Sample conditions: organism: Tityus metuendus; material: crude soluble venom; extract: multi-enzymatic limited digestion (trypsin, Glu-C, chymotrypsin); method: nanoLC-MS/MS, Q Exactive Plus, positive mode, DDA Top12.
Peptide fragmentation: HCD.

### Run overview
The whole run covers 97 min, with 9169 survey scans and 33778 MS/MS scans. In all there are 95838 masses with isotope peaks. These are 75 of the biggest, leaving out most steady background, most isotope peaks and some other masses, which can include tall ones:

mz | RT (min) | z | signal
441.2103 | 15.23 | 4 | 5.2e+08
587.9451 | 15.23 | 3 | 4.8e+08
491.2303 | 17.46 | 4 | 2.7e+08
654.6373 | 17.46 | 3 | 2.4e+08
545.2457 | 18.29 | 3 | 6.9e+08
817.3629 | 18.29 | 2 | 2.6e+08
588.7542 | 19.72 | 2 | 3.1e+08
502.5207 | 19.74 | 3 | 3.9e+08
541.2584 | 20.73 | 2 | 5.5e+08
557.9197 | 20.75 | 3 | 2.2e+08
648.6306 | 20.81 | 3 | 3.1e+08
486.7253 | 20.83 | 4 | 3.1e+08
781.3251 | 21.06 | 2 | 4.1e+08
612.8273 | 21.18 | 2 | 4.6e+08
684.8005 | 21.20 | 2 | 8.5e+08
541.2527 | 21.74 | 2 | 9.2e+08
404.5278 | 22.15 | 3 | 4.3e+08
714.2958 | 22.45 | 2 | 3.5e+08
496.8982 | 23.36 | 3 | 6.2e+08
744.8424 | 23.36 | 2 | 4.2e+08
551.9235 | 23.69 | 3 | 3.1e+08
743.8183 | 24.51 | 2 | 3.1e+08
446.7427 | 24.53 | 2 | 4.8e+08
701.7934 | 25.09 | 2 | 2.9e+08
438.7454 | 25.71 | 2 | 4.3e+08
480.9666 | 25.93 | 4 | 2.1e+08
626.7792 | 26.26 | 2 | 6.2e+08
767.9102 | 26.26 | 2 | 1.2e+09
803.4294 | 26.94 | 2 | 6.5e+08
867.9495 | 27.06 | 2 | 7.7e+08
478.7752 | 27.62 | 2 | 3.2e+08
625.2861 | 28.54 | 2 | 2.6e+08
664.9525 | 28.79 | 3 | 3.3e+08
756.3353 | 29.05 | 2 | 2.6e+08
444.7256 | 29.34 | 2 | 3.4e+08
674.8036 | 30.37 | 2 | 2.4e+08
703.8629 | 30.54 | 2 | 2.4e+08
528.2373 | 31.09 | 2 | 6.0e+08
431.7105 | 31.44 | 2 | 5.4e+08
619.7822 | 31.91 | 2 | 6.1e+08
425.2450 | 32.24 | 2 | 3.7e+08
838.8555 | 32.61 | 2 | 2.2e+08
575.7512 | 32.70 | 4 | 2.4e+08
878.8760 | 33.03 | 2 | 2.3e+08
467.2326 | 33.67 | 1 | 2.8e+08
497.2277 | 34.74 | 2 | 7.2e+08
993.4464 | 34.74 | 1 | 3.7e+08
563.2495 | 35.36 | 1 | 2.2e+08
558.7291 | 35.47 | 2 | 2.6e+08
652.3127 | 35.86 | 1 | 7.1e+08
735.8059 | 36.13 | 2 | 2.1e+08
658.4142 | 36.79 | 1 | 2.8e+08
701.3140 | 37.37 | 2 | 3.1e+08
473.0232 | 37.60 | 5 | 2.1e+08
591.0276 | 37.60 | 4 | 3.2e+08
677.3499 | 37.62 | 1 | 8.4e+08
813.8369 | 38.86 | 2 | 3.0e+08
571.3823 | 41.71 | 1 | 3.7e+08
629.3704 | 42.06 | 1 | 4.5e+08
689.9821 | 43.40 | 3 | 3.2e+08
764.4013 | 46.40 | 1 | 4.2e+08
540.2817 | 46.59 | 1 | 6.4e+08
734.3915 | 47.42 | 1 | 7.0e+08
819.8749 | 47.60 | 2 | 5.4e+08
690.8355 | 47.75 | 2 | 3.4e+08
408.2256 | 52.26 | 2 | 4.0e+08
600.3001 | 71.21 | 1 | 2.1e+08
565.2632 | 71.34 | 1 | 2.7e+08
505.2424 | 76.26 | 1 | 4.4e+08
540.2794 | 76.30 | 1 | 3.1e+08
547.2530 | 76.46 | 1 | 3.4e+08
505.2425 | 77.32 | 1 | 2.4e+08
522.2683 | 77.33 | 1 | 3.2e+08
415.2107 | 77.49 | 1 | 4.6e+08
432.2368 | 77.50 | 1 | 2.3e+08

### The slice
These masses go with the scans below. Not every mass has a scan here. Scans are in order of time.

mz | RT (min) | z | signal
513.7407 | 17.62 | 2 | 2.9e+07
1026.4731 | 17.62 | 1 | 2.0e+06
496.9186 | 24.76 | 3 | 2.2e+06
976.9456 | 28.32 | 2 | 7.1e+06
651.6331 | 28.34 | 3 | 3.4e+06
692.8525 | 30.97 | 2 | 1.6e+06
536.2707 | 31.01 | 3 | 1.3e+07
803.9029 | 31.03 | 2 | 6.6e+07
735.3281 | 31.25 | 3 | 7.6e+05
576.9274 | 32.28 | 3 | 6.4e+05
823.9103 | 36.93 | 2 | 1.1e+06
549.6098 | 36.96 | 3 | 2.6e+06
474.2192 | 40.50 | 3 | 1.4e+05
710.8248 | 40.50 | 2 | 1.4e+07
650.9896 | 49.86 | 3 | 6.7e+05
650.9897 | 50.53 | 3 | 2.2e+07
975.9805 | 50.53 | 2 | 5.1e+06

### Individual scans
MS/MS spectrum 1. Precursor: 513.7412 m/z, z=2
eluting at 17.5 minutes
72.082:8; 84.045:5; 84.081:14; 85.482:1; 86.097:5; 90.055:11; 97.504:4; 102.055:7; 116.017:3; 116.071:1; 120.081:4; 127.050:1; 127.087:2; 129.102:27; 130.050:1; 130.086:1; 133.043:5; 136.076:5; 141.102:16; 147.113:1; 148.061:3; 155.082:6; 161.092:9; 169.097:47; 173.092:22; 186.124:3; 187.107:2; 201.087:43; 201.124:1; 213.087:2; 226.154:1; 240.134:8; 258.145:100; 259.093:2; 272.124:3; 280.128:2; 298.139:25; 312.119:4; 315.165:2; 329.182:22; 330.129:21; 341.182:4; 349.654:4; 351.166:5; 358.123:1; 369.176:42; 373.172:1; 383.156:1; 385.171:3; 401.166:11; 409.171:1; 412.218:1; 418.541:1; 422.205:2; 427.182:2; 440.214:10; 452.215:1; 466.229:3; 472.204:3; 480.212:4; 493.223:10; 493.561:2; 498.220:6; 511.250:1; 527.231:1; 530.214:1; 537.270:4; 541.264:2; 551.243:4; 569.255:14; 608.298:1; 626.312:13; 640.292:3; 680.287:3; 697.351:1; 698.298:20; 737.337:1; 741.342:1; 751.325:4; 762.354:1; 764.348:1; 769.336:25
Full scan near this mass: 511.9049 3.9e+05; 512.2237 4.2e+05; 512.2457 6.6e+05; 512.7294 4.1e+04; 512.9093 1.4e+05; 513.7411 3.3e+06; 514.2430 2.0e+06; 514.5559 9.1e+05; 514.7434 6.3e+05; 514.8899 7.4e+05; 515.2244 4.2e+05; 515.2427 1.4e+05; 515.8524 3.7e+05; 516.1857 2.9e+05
Top candidate: AEEAPAEAPAA
Certainty: firm
Explained peaks: 90.055 y1 | 161.092 y2 | 258.145 y3 | 329.182 y4 | 626.312 y7 | 697.351 y8 | 201.087 b2 | 330.129 b3 | 401.166 b4 | 498.220 b5 | 569.255 b6 | 698.298 b7 | 769.336 b8 | 240.134 y3-H2O | 440.214 y5-H2O | 511.250 y6-H2O | 608.298 y7-H2O | 312.119 b3-H2O | 383.156 b4-H2O | 480.212 b5-H2O | 551.243 b6-H2O | 680.287 b7-H2O | 751.325 b8-H2O | 173.092 a2 | 373.172 a4 | 541.264 a6 | 741.342 a8 | 141.102 internal AP-CO | 169.097 internal AP | 259.093 internal EE | 272.124 internal AEA | 280.128 internal EAP-H2O | 298.139 internal EAP | 369.176 internal EAPA | 427.182 internal EEAP | 466.229 internal PAEAP | 537.270 internal PAEAPA | 84.045 imm(E-H2O) | 102.055 imm(E)

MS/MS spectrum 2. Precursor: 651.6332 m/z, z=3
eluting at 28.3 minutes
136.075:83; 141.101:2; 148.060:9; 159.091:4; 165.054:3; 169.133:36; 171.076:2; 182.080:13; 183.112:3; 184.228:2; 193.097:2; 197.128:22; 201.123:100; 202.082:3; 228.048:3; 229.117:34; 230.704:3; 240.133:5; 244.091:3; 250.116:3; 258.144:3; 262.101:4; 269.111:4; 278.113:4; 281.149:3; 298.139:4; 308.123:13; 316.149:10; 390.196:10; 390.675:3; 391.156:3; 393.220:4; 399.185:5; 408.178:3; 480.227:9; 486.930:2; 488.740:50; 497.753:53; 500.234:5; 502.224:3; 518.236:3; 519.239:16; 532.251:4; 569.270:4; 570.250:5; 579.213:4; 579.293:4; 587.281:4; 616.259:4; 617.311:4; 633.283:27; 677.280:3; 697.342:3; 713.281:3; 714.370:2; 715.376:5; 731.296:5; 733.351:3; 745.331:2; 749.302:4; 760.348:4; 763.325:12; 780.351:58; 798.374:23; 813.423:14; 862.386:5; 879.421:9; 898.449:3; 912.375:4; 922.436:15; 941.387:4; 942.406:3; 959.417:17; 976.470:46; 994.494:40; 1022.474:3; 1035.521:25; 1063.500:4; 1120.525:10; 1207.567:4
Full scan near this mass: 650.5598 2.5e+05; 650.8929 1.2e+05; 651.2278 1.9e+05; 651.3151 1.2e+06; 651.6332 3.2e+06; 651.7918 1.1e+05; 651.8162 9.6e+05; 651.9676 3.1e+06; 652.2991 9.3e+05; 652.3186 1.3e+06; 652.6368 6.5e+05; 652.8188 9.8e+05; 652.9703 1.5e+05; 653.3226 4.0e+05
Top candidate: DLSTTGGNSGSPVFNEKNE
Certainty: firm
Explained peaks: 148.060 y1 | 262.101 y2 | 390.196 y3 | 519.239 y4 | 633.283 y5 | 780.351 y6 | 390.675 y6++ | 879.421 y7 | 976.470 y8 | 488.740 y8++ | 1063.500 y9 | 532.251 y9++ | 1120.525 y10 | 1207.567 y11 | 229.117 b2 | 316.149 b3 | 518.236 b5 | 244.091 y2-H2O | 616.259 y5-NH3 | 763.325 y6-NH3 | 862.386 y7-NH3 | 480.227 y8-NH3++ | 760.348 y15-NH3++ | 298.139 b3-H2O | 399.185 b4-H2O | 500.234 b5-H2O | 959.417 b11-H2O | 201.123 a2 | 169.133 internal PV-CO | 197.128 internal PV | 202.082 internal NS | 240.133 internal EK-H2O | 258.144 internal EK | 587.281 internal PVFNE | 715.376 internal PVFNEK

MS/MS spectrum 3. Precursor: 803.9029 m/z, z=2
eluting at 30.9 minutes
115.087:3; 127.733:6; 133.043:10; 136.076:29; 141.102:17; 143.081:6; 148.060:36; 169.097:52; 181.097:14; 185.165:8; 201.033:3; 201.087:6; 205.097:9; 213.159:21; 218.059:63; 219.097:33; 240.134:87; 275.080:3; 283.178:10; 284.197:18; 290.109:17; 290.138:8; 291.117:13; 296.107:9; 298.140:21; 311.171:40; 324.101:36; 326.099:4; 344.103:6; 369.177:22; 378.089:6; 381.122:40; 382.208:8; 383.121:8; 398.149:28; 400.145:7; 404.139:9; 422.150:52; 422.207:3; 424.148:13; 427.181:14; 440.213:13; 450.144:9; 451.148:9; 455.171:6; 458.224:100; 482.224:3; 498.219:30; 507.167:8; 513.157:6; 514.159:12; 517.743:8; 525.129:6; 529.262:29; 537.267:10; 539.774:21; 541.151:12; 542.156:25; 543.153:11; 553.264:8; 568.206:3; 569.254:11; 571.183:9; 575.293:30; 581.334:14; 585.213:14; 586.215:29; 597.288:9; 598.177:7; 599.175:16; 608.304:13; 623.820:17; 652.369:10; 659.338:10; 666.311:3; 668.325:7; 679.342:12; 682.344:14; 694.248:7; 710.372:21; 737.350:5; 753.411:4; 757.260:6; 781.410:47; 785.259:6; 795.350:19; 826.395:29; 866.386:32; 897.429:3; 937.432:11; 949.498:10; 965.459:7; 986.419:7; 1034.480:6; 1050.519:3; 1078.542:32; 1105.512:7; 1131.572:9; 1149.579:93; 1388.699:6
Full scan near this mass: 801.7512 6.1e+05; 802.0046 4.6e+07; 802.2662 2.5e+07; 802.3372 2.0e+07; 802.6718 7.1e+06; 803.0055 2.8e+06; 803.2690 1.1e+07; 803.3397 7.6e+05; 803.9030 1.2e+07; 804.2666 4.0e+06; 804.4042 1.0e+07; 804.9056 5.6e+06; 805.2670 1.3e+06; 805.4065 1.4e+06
Relative to scan 1, the neutral mass is about 580.32 Da heavier. Shifted by that mass: that scan's b2 to 781.410 (b8 here), b5 to 1078.542 (b11 here), b6 to 1149.579 (b12 here).
Top candidate: VLAPAEEAPAEAPAAAE
Certainty: firm
Explained peaks: 148.060 y1 | 219.097 y2 | 290.138 y3 | 458.224 y5 | 529.262 y6 | 826.395 y9 | 897.429 y10 | 213.159 b2 | 284.197 b3 | 581.334 b6 | 710.372 b7 | 781.410 b8 | 949.498 b10 | 1078.542 b11 | 1149.579 b12 | 1388.699 b15 | 201.087 y2-H2O | 440.213 y5-H2O | 1131.572 b12-H2O | 185.165 a2 | 753.411 a8 | 240.134 internal APA | 298.140 internal PAE | 311.171 internal APAA | 369.177 internal APAE | 427.181 internal PAEE | 498.219 internal PAEEA | 537.267 internal PAEAPA

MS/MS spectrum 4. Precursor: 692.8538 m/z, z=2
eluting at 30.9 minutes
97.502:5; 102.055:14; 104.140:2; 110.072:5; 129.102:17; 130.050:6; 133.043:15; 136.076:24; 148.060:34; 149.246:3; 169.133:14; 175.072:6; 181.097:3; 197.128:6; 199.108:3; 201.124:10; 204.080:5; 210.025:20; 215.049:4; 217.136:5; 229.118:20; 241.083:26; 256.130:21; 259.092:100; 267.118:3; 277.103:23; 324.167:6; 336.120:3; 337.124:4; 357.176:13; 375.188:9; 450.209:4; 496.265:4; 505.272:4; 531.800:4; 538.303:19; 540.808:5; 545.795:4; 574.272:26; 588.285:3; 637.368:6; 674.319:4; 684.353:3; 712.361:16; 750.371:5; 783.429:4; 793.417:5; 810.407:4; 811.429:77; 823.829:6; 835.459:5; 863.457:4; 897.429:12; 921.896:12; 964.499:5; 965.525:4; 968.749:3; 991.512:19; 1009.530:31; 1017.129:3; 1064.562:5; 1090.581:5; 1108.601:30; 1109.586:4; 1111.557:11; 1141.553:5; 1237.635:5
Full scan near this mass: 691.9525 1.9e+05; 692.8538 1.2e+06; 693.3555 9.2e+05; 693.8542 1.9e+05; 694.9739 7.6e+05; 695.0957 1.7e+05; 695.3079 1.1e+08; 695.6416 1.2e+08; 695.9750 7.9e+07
Top candidate: SSVTISHVPTVEE
Certainty: firm
Explained peaks: 148.060 y1 | 277.103 y2 | 574.272 y5 | 810.407 y7 | 897.429 y8 | 1111.557 y10 | 175.072 b2 | 375.188 b4 | 712.361 b7 | 811.429 b8 | 1009.530 b10 | 505.272 b10++ | 1108.601 b11 | 1237.635 b12 | 130.050 y1-H2O | 259.092 y2-H2O | 256.130 b3-H2O | 357.176 b4-H2O | 793.417 b8-H2O | 991.512 b10-H2O | 496.265 b10-H2O++ | 1090.581 b11-H2O | 545.795 b11-H2O++ | 169.133 internal VP-CO | 181.097 internal PT-H2O | 197.128 internal VP | 199.108 internal PT | 201.124 internal VT | 229.118 internal VE | 324.167 internal SHV | 102.055 imm(E) | 110.072 imm(H)

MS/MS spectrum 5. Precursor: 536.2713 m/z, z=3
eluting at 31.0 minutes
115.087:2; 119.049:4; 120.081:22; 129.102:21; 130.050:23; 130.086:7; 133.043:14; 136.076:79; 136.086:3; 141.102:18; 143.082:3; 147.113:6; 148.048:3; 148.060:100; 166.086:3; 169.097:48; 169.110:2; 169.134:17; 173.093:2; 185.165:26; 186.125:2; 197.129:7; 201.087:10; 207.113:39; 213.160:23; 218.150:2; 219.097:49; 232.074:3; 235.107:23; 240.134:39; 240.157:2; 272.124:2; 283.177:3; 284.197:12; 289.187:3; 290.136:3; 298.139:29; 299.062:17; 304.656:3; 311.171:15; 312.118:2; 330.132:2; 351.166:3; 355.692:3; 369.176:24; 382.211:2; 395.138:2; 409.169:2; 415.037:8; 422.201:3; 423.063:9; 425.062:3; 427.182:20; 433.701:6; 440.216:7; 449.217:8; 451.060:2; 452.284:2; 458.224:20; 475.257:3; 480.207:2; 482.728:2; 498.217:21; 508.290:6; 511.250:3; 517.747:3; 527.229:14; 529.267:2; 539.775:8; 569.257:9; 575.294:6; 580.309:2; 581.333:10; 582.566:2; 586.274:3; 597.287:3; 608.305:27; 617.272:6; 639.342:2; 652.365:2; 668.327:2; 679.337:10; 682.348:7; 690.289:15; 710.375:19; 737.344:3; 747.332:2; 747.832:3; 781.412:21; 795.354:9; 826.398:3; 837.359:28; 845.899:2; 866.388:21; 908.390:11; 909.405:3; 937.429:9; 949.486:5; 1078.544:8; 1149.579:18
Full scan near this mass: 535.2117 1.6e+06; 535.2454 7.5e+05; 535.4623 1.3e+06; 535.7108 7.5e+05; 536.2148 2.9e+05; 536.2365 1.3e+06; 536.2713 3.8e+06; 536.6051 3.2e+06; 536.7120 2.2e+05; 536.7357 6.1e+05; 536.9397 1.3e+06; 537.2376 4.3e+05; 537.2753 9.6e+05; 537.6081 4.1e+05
Same neutral mass as scan 3, in a different charge state and at about the same time. Recurring here: that scan's b11, b12, y1, y2, y3, y5, y6 and y9.
Top candidate: VLAPAEEAPAEAPAAAE
Certainty: firm
Explained peaks: 148.060 y1 | 219.097 y2 | 290.136 y3 | 458.224 y5 | 529.267 y6 | 826.398 y9 | 213.160 b2 | 284.197 b3 | 452.284 b5 | 581.333 b6 | 710.375 b7 | 781.412 b8 | 949.486 b10 | 1078.544 b11 | 1149.579 b12 | 130.050 y1-H2O | 201.087 y2-H2O | 272.124 y3-H2O | 440.216 y5-H2O | 511.250 y6-H2O | 185.165 a2 | 240.134 internal APA | 298.139 internal PAE | 311.171 internal APAA | 312.118 internal AEE-H2O | 330.132 internal AEE | 369.176 internal APAE | 427.182 internal PAEE | 498.217 internal PAEEA

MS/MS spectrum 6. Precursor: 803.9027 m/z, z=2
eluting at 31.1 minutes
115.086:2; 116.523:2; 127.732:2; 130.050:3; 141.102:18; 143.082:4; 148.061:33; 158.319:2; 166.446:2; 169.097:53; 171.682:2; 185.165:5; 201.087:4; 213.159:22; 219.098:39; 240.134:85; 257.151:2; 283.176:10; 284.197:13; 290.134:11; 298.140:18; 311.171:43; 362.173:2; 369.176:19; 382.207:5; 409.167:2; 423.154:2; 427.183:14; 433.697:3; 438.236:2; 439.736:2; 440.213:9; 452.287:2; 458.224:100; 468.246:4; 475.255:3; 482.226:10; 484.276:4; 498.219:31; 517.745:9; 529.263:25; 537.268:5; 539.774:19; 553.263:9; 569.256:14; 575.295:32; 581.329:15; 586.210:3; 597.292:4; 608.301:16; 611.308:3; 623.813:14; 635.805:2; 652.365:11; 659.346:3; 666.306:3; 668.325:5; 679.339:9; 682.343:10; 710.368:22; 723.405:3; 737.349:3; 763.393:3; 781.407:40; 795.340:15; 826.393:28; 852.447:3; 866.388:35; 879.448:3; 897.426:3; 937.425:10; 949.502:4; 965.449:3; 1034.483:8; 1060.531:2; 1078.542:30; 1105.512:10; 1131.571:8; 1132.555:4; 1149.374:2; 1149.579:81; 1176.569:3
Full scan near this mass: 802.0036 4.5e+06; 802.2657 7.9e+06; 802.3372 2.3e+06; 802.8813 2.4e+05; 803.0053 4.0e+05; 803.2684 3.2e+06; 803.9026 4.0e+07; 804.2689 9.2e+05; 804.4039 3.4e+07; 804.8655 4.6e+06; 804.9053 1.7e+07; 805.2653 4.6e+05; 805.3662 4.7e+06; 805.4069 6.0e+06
The same precursor as scan 3 and at about the same time. Shared peaks include scan 3's b12, y1, y2, y3, y5, y6, y9 and y10.
Top candidate: VLAPAEEAPAEAPAAAE
Certainty: firm
Explained peaks: 148.061 y1 | 219.098 y2 | 290.134 y3 | 458.224 y5 | 529.263 y6 | 826.393 y9 | 897.426 y10 | 213.159 b2 | 284.197 b3 | 452.287 b5 | 581.329 b6 | 710.368 b7 | 781.407 b8 | 949.502 b10 | 1078.542 b11 | 1149.579 b12 | 130.050 y1-H2O | 201.087 y2-H2O | 440.213 y5-H2O | 763.393 b8-H2O | 1060.531 b11-H2O | 1131.571 b12-H2O | 185.165 a2 | 115.086 internal AA-CO | 141.102 internal AP-CO | 143.082 internal AA | 169.097 internal AP | 240.134 internal APA | 298.140 internal PAE | 311.171 internal APAA | 369.176 internal APAE | 427.183 internal PAEE | 498.219 internal PAEEA | 537.268 internal PAEAPA

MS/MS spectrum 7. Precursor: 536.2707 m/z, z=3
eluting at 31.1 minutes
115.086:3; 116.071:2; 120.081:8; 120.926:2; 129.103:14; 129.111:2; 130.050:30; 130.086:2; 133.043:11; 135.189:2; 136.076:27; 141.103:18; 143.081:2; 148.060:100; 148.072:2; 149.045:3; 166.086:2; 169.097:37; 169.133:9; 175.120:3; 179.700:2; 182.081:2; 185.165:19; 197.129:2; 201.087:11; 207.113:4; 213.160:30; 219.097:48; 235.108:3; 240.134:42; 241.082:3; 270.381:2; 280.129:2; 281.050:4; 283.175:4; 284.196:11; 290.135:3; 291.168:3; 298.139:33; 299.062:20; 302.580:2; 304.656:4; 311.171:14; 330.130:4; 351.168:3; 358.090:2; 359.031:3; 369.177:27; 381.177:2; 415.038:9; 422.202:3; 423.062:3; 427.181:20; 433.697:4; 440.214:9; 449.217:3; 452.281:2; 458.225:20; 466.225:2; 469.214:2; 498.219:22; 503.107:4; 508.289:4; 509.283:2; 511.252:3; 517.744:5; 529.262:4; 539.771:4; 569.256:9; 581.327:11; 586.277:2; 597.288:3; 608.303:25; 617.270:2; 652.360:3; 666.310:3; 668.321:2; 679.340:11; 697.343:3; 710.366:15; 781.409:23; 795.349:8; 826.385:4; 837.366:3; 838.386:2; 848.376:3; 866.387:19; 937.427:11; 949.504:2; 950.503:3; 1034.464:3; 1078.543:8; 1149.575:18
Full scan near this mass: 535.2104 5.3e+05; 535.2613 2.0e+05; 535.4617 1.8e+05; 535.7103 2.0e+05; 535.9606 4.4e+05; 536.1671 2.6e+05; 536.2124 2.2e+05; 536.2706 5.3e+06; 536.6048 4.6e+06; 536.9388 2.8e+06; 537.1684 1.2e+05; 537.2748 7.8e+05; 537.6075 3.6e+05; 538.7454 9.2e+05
The same neutral mass as scan 6, in a different charge state and at about the same time. Recurring here: that scan's b11, b12, y1, y2, y3, y5, y6 and y9.
Top candidate: VLAPAEEAPAEAPAAAE
Certainty: firm
Explained peaks: 148.060 y1 | 219.097 y2 | 290.135 y3 | 458.225 y5 | 529.262 y6 | 826.385 y9 | 213.160 b2 | 284.196 b3 | 452.281 b5 | 581.327 b6 | 710.366 b7 | 781.409 b8 | 949.504 b10 | 1078.543 b11 | 1149.575 b12 | 130.050 y1-H2O | 201.087 y2-H2O | 440.214 y5-H2O | 511.252 y6-H2O | 185.165 a2 | 115.086 internal AA-CO | 141.103 internal AP-CO | 143.081 internal AA | 169.097 internal AP | 240.134 internal APA | 280.129 internal PAE-H2O | 298.139 internal PAE | 311.171 internal APAA | 330.130 internal AEE | 369.177 internal APAE | 427.181 internal PAEE | 498.219 internal PAEEA | 950.503 b10 13C

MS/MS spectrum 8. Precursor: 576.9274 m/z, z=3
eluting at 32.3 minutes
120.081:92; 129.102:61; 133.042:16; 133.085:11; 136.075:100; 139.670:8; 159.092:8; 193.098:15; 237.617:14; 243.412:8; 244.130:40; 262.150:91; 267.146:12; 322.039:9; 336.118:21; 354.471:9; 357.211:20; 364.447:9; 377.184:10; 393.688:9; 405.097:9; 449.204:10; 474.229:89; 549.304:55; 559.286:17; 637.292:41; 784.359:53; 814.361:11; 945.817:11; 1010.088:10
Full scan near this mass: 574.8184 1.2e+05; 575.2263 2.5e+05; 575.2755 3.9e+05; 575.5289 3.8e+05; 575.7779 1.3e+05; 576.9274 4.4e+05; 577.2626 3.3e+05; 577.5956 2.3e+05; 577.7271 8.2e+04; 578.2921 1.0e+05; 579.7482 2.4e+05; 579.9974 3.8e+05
Top candidate: STYKNGYMFYPDSR
Certainty: good
Explained peaks: 262.150 y2 | 474.229 y4 | 237.617 y4++ | 637.292 y5 | 784.359 y6 | 814.361 b7 | 449.204 y7-H2O++ | 120.081 imm(F) | 136.075 imm(Y)

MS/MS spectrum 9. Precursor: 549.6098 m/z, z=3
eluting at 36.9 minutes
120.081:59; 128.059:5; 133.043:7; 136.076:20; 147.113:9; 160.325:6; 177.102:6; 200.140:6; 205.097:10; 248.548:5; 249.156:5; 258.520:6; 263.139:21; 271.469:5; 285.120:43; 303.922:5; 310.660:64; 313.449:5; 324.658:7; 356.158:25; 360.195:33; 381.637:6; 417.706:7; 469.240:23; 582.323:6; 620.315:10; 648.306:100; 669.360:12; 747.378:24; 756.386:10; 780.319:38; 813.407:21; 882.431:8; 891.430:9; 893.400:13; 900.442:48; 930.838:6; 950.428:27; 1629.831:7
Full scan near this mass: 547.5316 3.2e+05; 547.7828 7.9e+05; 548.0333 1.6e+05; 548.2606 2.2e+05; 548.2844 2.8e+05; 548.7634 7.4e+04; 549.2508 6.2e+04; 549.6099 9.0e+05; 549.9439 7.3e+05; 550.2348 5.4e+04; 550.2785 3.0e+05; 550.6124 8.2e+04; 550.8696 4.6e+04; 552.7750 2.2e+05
Top candidate: DYRNVVSGSSLLAHE
Certainty: firm
Explained peaks: 285.120 y2 | 356.158 y3 | 469.240 y4 | 582.323 y5 | 669.360 y6 | 756.386 y7 | 813.407 y8 | 900.442 y9 | 648.306 b5 | 324.658 b5++ | 747.378 b6 | 417.706 b7++ | 891.430 b8 | 882.431 y9-H2O | 620.315 a5 | 136.076 imm(Y)

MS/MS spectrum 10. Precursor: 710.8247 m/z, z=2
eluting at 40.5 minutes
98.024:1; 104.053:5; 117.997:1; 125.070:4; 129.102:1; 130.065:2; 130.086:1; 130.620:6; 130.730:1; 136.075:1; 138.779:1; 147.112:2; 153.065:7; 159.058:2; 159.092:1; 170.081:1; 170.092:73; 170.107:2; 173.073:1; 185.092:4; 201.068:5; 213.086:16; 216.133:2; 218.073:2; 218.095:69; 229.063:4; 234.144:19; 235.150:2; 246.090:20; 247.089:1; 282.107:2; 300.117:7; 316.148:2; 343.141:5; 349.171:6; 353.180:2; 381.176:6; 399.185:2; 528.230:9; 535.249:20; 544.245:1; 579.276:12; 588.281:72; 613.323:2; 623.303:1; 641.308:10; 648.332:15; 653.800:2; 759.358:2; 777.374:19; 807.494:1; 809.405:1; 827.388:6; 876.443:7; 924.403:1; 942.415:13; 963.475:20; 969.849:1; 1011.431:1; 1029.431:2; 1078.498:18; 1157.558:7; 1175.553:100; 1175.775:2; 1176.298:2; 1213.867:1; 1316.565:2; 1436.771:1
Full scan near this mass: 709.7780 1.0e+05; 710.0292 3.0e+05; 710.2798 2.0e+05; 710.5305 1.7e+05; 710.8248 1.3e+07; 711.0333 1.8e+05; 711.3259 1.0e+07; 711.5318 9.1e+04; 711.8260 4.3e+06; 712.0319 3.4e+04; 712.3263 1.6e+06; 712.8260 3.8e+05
Top candidate: NMPDSVEIWDSK
Certainty: firm
Explained peaks: 147.112 y1 | 234.144 y2 | 349.171 y3 | 535.249 y4 | 648.332 y5 | 777.374 y6 | 876.443 y7 | 963.475 y8 | 1078.498 y9 | 1175.553 y10 | 588.281 y10++ | 653.800 y11++ | 246.090 b2 | 343.141 b3 | 129.102 y1-H2O | 130.086 y1-NH3 | 216.133 y2-H2O | 759.358 y6-H2O | 579.276 y10-H2O++ | 229.063 b2-NH3 | 218.095 a2 | 185.092 internal PD-CO | 213.086 internal PD | 282.107 internal PDS-H2O | 300.117 internal PDS | 316.148 internal SVE | 399.185 internal PDSV | 528.230 internal PDSVE | 641.308 internal PDSVEI | 104.053 imm(M) | 159.092 imm(W)

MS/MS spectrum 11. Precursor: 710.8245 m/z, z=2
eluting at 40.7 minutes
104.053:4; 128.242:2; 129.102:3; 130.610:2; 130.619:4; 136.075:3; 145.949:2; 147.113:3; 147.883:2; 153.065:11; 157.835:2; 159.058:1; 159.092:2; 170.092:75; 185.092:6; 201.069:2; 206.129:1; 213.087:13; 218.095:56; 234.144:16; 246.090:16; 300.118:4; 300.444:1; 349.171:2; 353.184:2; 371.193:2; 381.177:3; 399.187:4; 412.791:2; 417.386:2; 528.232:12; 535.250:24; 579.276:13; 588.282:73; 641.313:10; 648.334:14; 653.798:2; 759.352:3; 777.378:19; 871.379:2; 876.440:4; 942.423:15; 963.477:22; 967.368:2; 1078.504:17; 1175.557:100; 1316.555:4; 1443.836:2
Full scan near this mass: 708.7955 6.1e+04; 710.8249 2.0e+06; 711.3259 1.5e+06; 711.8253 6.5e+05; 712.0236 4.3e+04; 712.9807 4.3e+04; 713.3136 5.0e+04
Same precursor as scan 10 and at about the same time. The peaks in common include scan 10's y5, y6, y7, y8, y9, y10, y10++ and y11++.
Top candidate: NMPDSVEIWDSK
Certainty: firm
Explained peaks: 147.113 y1 | 234.144 y2 | 349.171 y3 | 535.250 y4 | 648.334 y5 | 777.378 y6 | 876.440 y7 | 963.477 y8 | 1078.504 y9 | 1175.557 y10 | 588.282 y10++ | 653.798 y11++ | 246.090 b2 | 129.102 y1-H2O | 579.276 y10-H2O++ | 218.095 a2 | 185.092 internal PD-CO | 213.087 internal PD | 300.118 internal PDS | 399.187 internal PDSV | 528.232 internal PDSVE | 641.313 internal PDSVEI | 104.053 imm(M) | 159.092 imm(W)

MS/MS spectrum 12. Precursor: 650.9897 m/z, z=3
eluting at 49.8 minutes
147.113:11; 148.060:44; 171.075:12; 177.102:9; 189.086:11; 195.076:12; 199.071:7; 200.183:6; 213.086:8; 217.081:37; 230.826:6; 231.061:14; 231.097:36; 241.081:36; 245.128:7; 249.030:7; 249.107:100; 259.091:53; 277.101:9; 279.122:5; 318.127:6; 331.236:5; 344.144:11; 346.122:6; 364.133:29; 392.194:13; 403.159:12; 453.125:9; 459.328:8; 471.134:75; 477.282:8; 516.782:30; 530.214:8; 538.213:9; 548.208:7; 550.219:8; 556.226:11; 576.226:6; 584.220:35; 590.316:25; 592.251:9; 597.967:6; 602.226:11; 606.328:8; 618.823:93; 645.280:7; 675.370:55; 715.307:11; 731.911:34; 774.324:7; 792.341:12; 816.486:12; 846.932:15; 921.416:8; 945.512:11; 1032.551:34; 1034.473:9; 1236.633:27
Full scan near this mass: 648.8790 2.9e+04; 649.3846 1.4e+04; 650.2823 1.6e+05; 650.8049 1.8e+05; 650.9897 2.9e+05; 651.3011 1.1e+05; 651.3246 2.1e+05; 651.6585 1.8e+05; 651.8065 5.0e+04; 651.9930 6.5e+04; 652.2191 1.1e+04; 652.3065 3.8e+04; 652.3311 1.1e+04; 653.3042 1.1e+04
Top candidate: EEDDLLGFSEEDLKAIK
Certainty: firm
Explained peaks: 147.113 y1 | 331.236 y3 | 459.328 y4 | 816.486 y7 | 945.512 y8 | 1032.551 y9 | 516.782 y9++ | 590.316 y10++ | 1236.633 y11 | 618.823 y11++ | 675.370 y12++ | 731.911 y13++ | 846.932 y15++ | 259.091 b2 | 602.226 b5 | 715.307 b6 | 241.081 b2-H2O | 471.134 b4-H2O | 584.220 b5-H2O | 231.097 a2 | 346.122 a3 | 189.086 internal SE-CO | 199.071 internal SE-H2O | 217.081 internal SE | 231.061 internal DD | 344.144 internal DDL

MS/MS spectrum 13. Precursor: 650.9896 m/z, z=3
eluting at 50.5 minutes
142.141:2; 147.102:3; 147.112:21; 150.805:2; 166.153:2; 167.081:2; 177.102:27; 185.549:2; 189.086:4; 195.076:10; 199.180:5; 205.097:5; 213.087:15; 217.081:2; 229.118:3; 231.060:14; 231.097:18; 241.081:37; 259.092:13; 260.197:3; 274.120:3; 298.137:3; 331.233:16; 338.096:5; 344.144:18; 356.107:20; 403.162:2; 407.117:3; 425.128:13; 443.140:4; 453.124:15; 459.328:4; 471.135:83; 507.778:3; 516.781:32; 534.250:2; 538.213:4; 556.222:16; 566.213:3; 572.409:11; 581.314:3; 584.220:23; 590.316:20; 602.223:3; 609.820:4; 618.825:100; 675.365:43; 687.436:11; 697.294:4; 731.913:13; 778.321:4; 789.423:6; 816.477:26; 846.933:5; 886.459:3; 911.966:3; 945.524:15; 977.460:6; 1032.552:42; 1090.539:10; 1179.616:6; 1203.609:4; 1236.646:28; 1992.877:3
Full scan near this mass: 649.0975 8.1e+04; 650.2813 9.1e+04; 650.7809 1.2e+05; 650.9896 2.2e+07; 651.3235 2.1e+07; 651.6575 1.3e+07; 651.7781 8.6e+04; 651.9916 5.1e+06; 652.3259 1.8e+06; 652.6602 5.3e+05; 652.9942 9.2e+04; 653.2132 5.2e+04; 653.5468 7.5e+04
Same precursor as scan 12. Recurring here: scan 12's y9, y9++, y10++, y11, y11++, y12++, y13++ and y15++.
Top candidate: EEDDLLGFSEEDLKAIK
Certainty: firm
Explained peaks: 147.112 y1 | 260.197 y2 | 331.233 y3 | 459.328 y4 | 572.409 y5 | 687.436 y6 | 816.477 y7 | 945.524 y8 | 1032.552 y9 | 516.781 y9++ | 1179.616 y10 | 590.316 y10++ | 1236.646 y11 | 618.825 y11++ | 675.365 y12++ | 731.913 y13++ | 789.423 y14++ | 846.933 y15++ | 259.092 b2 | 602.223 b5 | 507.778 y9-H2O++ | 581.314 y10-H2O++ | 609.820 y11-H2O++ | 241.081 b2-H2O | 356.107 b3-H2O | 471.135 b4-H2O | 584.220 b5-H2O | 697.294 b6-H2O | 231.097 a2 | 177.102 internal GF-CO | 189.086 internal SE-CO | 205.097 internal GF | 217.081 internal SE | 229.118 internal DL | 231.060 internal DD | 344.144 internal DDL

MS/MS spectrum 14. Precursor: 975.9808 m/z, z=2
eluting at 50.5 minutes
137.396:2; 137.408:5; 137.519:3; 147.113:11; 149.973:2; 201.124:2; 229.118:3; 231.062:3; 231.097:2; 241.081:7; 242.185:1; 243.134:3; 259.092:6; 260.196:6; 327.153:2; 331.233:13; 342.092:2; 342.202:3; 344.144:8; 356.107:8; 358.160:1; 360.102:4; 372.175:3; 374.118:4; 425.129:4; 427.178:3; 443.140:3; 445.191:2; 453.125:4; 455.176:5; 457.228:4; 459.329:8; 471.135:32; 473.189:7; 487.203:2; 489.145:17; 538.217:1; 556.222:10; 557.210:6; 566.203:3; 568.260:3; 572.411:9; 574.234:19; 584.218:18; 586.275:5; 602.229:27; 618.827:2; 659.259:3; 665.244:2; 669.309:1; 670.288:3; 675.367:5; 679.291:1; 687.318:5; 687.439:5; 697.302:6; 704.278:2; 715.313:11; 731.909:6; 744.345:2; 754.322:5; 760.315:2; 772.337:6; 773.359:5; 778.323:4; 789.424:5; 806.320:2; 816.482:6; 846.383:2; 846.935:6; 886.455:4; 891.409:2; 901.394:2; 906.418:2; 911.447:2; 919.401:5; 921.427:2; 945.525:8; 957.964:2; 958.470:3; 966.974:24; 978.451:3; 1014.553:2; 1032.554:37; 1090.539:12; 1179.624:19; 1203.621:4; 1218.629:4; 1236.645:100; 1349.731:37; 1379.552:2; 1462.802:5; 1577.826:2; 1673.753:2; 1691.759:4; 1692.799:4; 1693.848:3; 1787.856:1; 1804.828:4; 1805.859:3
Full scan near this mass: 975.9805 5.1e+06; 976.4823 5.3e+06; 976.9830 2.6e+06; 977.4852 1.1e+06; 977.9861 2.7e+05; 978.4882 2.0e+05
Same neutral mass as scan 13, in a different charge state and at about the same time. Shared peaks include scan 13's y9, y10, y11, y11++, y12++, y13++, y14++ and y15++.
Top candidate: EEDDLLGFSEEDLKAIK
Certainty: firm
Explained peaks: 147.113 y1 | 260.196 y2 | 331.233 y3 | 459.329 y4 | 572.411 y5 | 687.439 y6 | 816.482 y7 | 945.525 y8 | 1032.554 y9 | 1179.624 y10 | 1236.645 y11 | 618.827 y11++ | 1349.731 y12 | 675.367 y12++ | 1462.802 y13 | 731.909 y13++ | 1577.826 y14 | 789.424 y14++ | 846.935 y15++ | 259.092 b2 | 374.118 b3 | 489.145 b4 | 602.229 b5 | 715.313 b6 | 772.337 b7 | 919.401 b8 | 1379.552 b12 | 1691.759 b15 | 846.383 b15++ | 242.185 y2-H2O | 1014.553 y9-H2O | 1218.629 y11-H2O | 241.081 b2-H2O | 356.107 b3-H2O | 471.135 b4-H2O | 584.218 b5-H2O | 697.302 b6-H2O | 754.322 b7-H2O | 901.394 b8-H2O | 1673.753 b15-H2O | 231.097 a2 | 574.234 a5 | 687.318 a6 | 891.409 a8 | 966.974 p-H2O++ | 201.124 internal DL-CO | 229.118 internal DL | 231.062 internal DD | 342.092 internal EDD-H2O | 342.202 internal DLL | 344.144 internal DDL | 358.160 internal EDL | 360.102 internal EDD | 457.228 internal DDLL | 473.189 internal EDDL | 487.203 internal EEDL

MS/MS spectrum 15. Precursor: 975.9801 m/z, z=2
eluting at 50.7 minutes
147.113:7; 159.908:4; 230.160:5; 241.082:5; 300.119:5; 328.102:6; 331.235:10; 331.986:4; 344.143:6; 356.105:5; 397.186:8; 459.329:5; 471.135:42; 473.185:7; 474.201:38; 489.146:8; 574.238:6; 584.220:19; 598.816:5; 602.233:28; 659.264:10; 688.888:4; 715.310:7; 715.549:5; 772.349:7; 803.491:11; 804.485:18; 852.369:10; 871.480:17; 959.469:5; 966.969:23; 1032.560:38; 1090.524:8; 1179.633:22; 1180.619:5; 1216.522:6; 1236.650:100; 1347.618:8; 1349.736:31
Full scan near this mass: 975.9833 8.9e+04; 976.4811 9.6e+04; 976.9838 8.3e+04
Same neutral mass as scan 13, at another charge and at about the same time. The peaks in common include scan 13's b5, y1, y3, y4, y9, y10 and y11.
Top candidate: EEDDLLGFSEEDLKAIK
Certainty: firm
Explained peaks: 147.113 y1 | 331.235 y3 | 459.329 y4 | 1032.560 y9 | 1179.633 y10 | 1236.650 y11 | 1349.736 y12 | 489.146 b4 | 602.233 b5 | 715.310 b6 | 772.349 b7 | 241.082 b2-H2O | 356.105 b3-H2O | 471.135 b4-H2O | 584.220 b5-H2O | 574.238 a5 | 966.969 p-H2O++

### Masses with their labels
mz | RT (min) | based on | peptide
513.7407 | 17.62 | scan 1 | AEEAPAEAPAA
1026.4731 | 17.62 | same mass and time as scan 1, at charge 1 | AEEAPAEAPAA
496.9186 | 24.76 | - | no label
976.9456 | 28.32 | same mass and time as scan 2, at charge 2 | DLSTTGGNSGSPVFNEKNE
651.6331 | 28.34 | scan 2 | DLSTTGGNSGSPVFNEKNE
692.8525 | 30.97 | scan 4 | SSVTISHVPTVEE
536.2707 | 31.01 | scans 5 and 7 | VLAPAEEAPAEAPAAAE
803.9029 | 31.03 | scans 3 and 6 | VLAPAEEAPAEAPAAAE
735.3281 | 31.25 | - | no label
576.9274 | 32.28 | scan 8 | STYKNGYMFYPDSR
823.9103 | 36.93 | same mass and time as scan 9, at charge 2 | DYRNVVSGSSLLAHE
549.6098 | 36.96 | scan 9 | DYRNVVSGSSLLAHE
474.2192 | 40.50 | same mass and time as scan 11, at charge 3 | NMPDSVEIWDSK
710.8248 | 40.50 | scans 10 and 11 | NMPDSVEIWDSK
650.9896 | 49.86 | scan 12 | EEDDLLGFSEEDLKAIK
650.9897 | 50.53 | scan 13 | EEDDLLGFSEEDLKAIK
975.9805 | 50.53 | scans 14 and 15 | EEDDLLGFSEEDLKAIK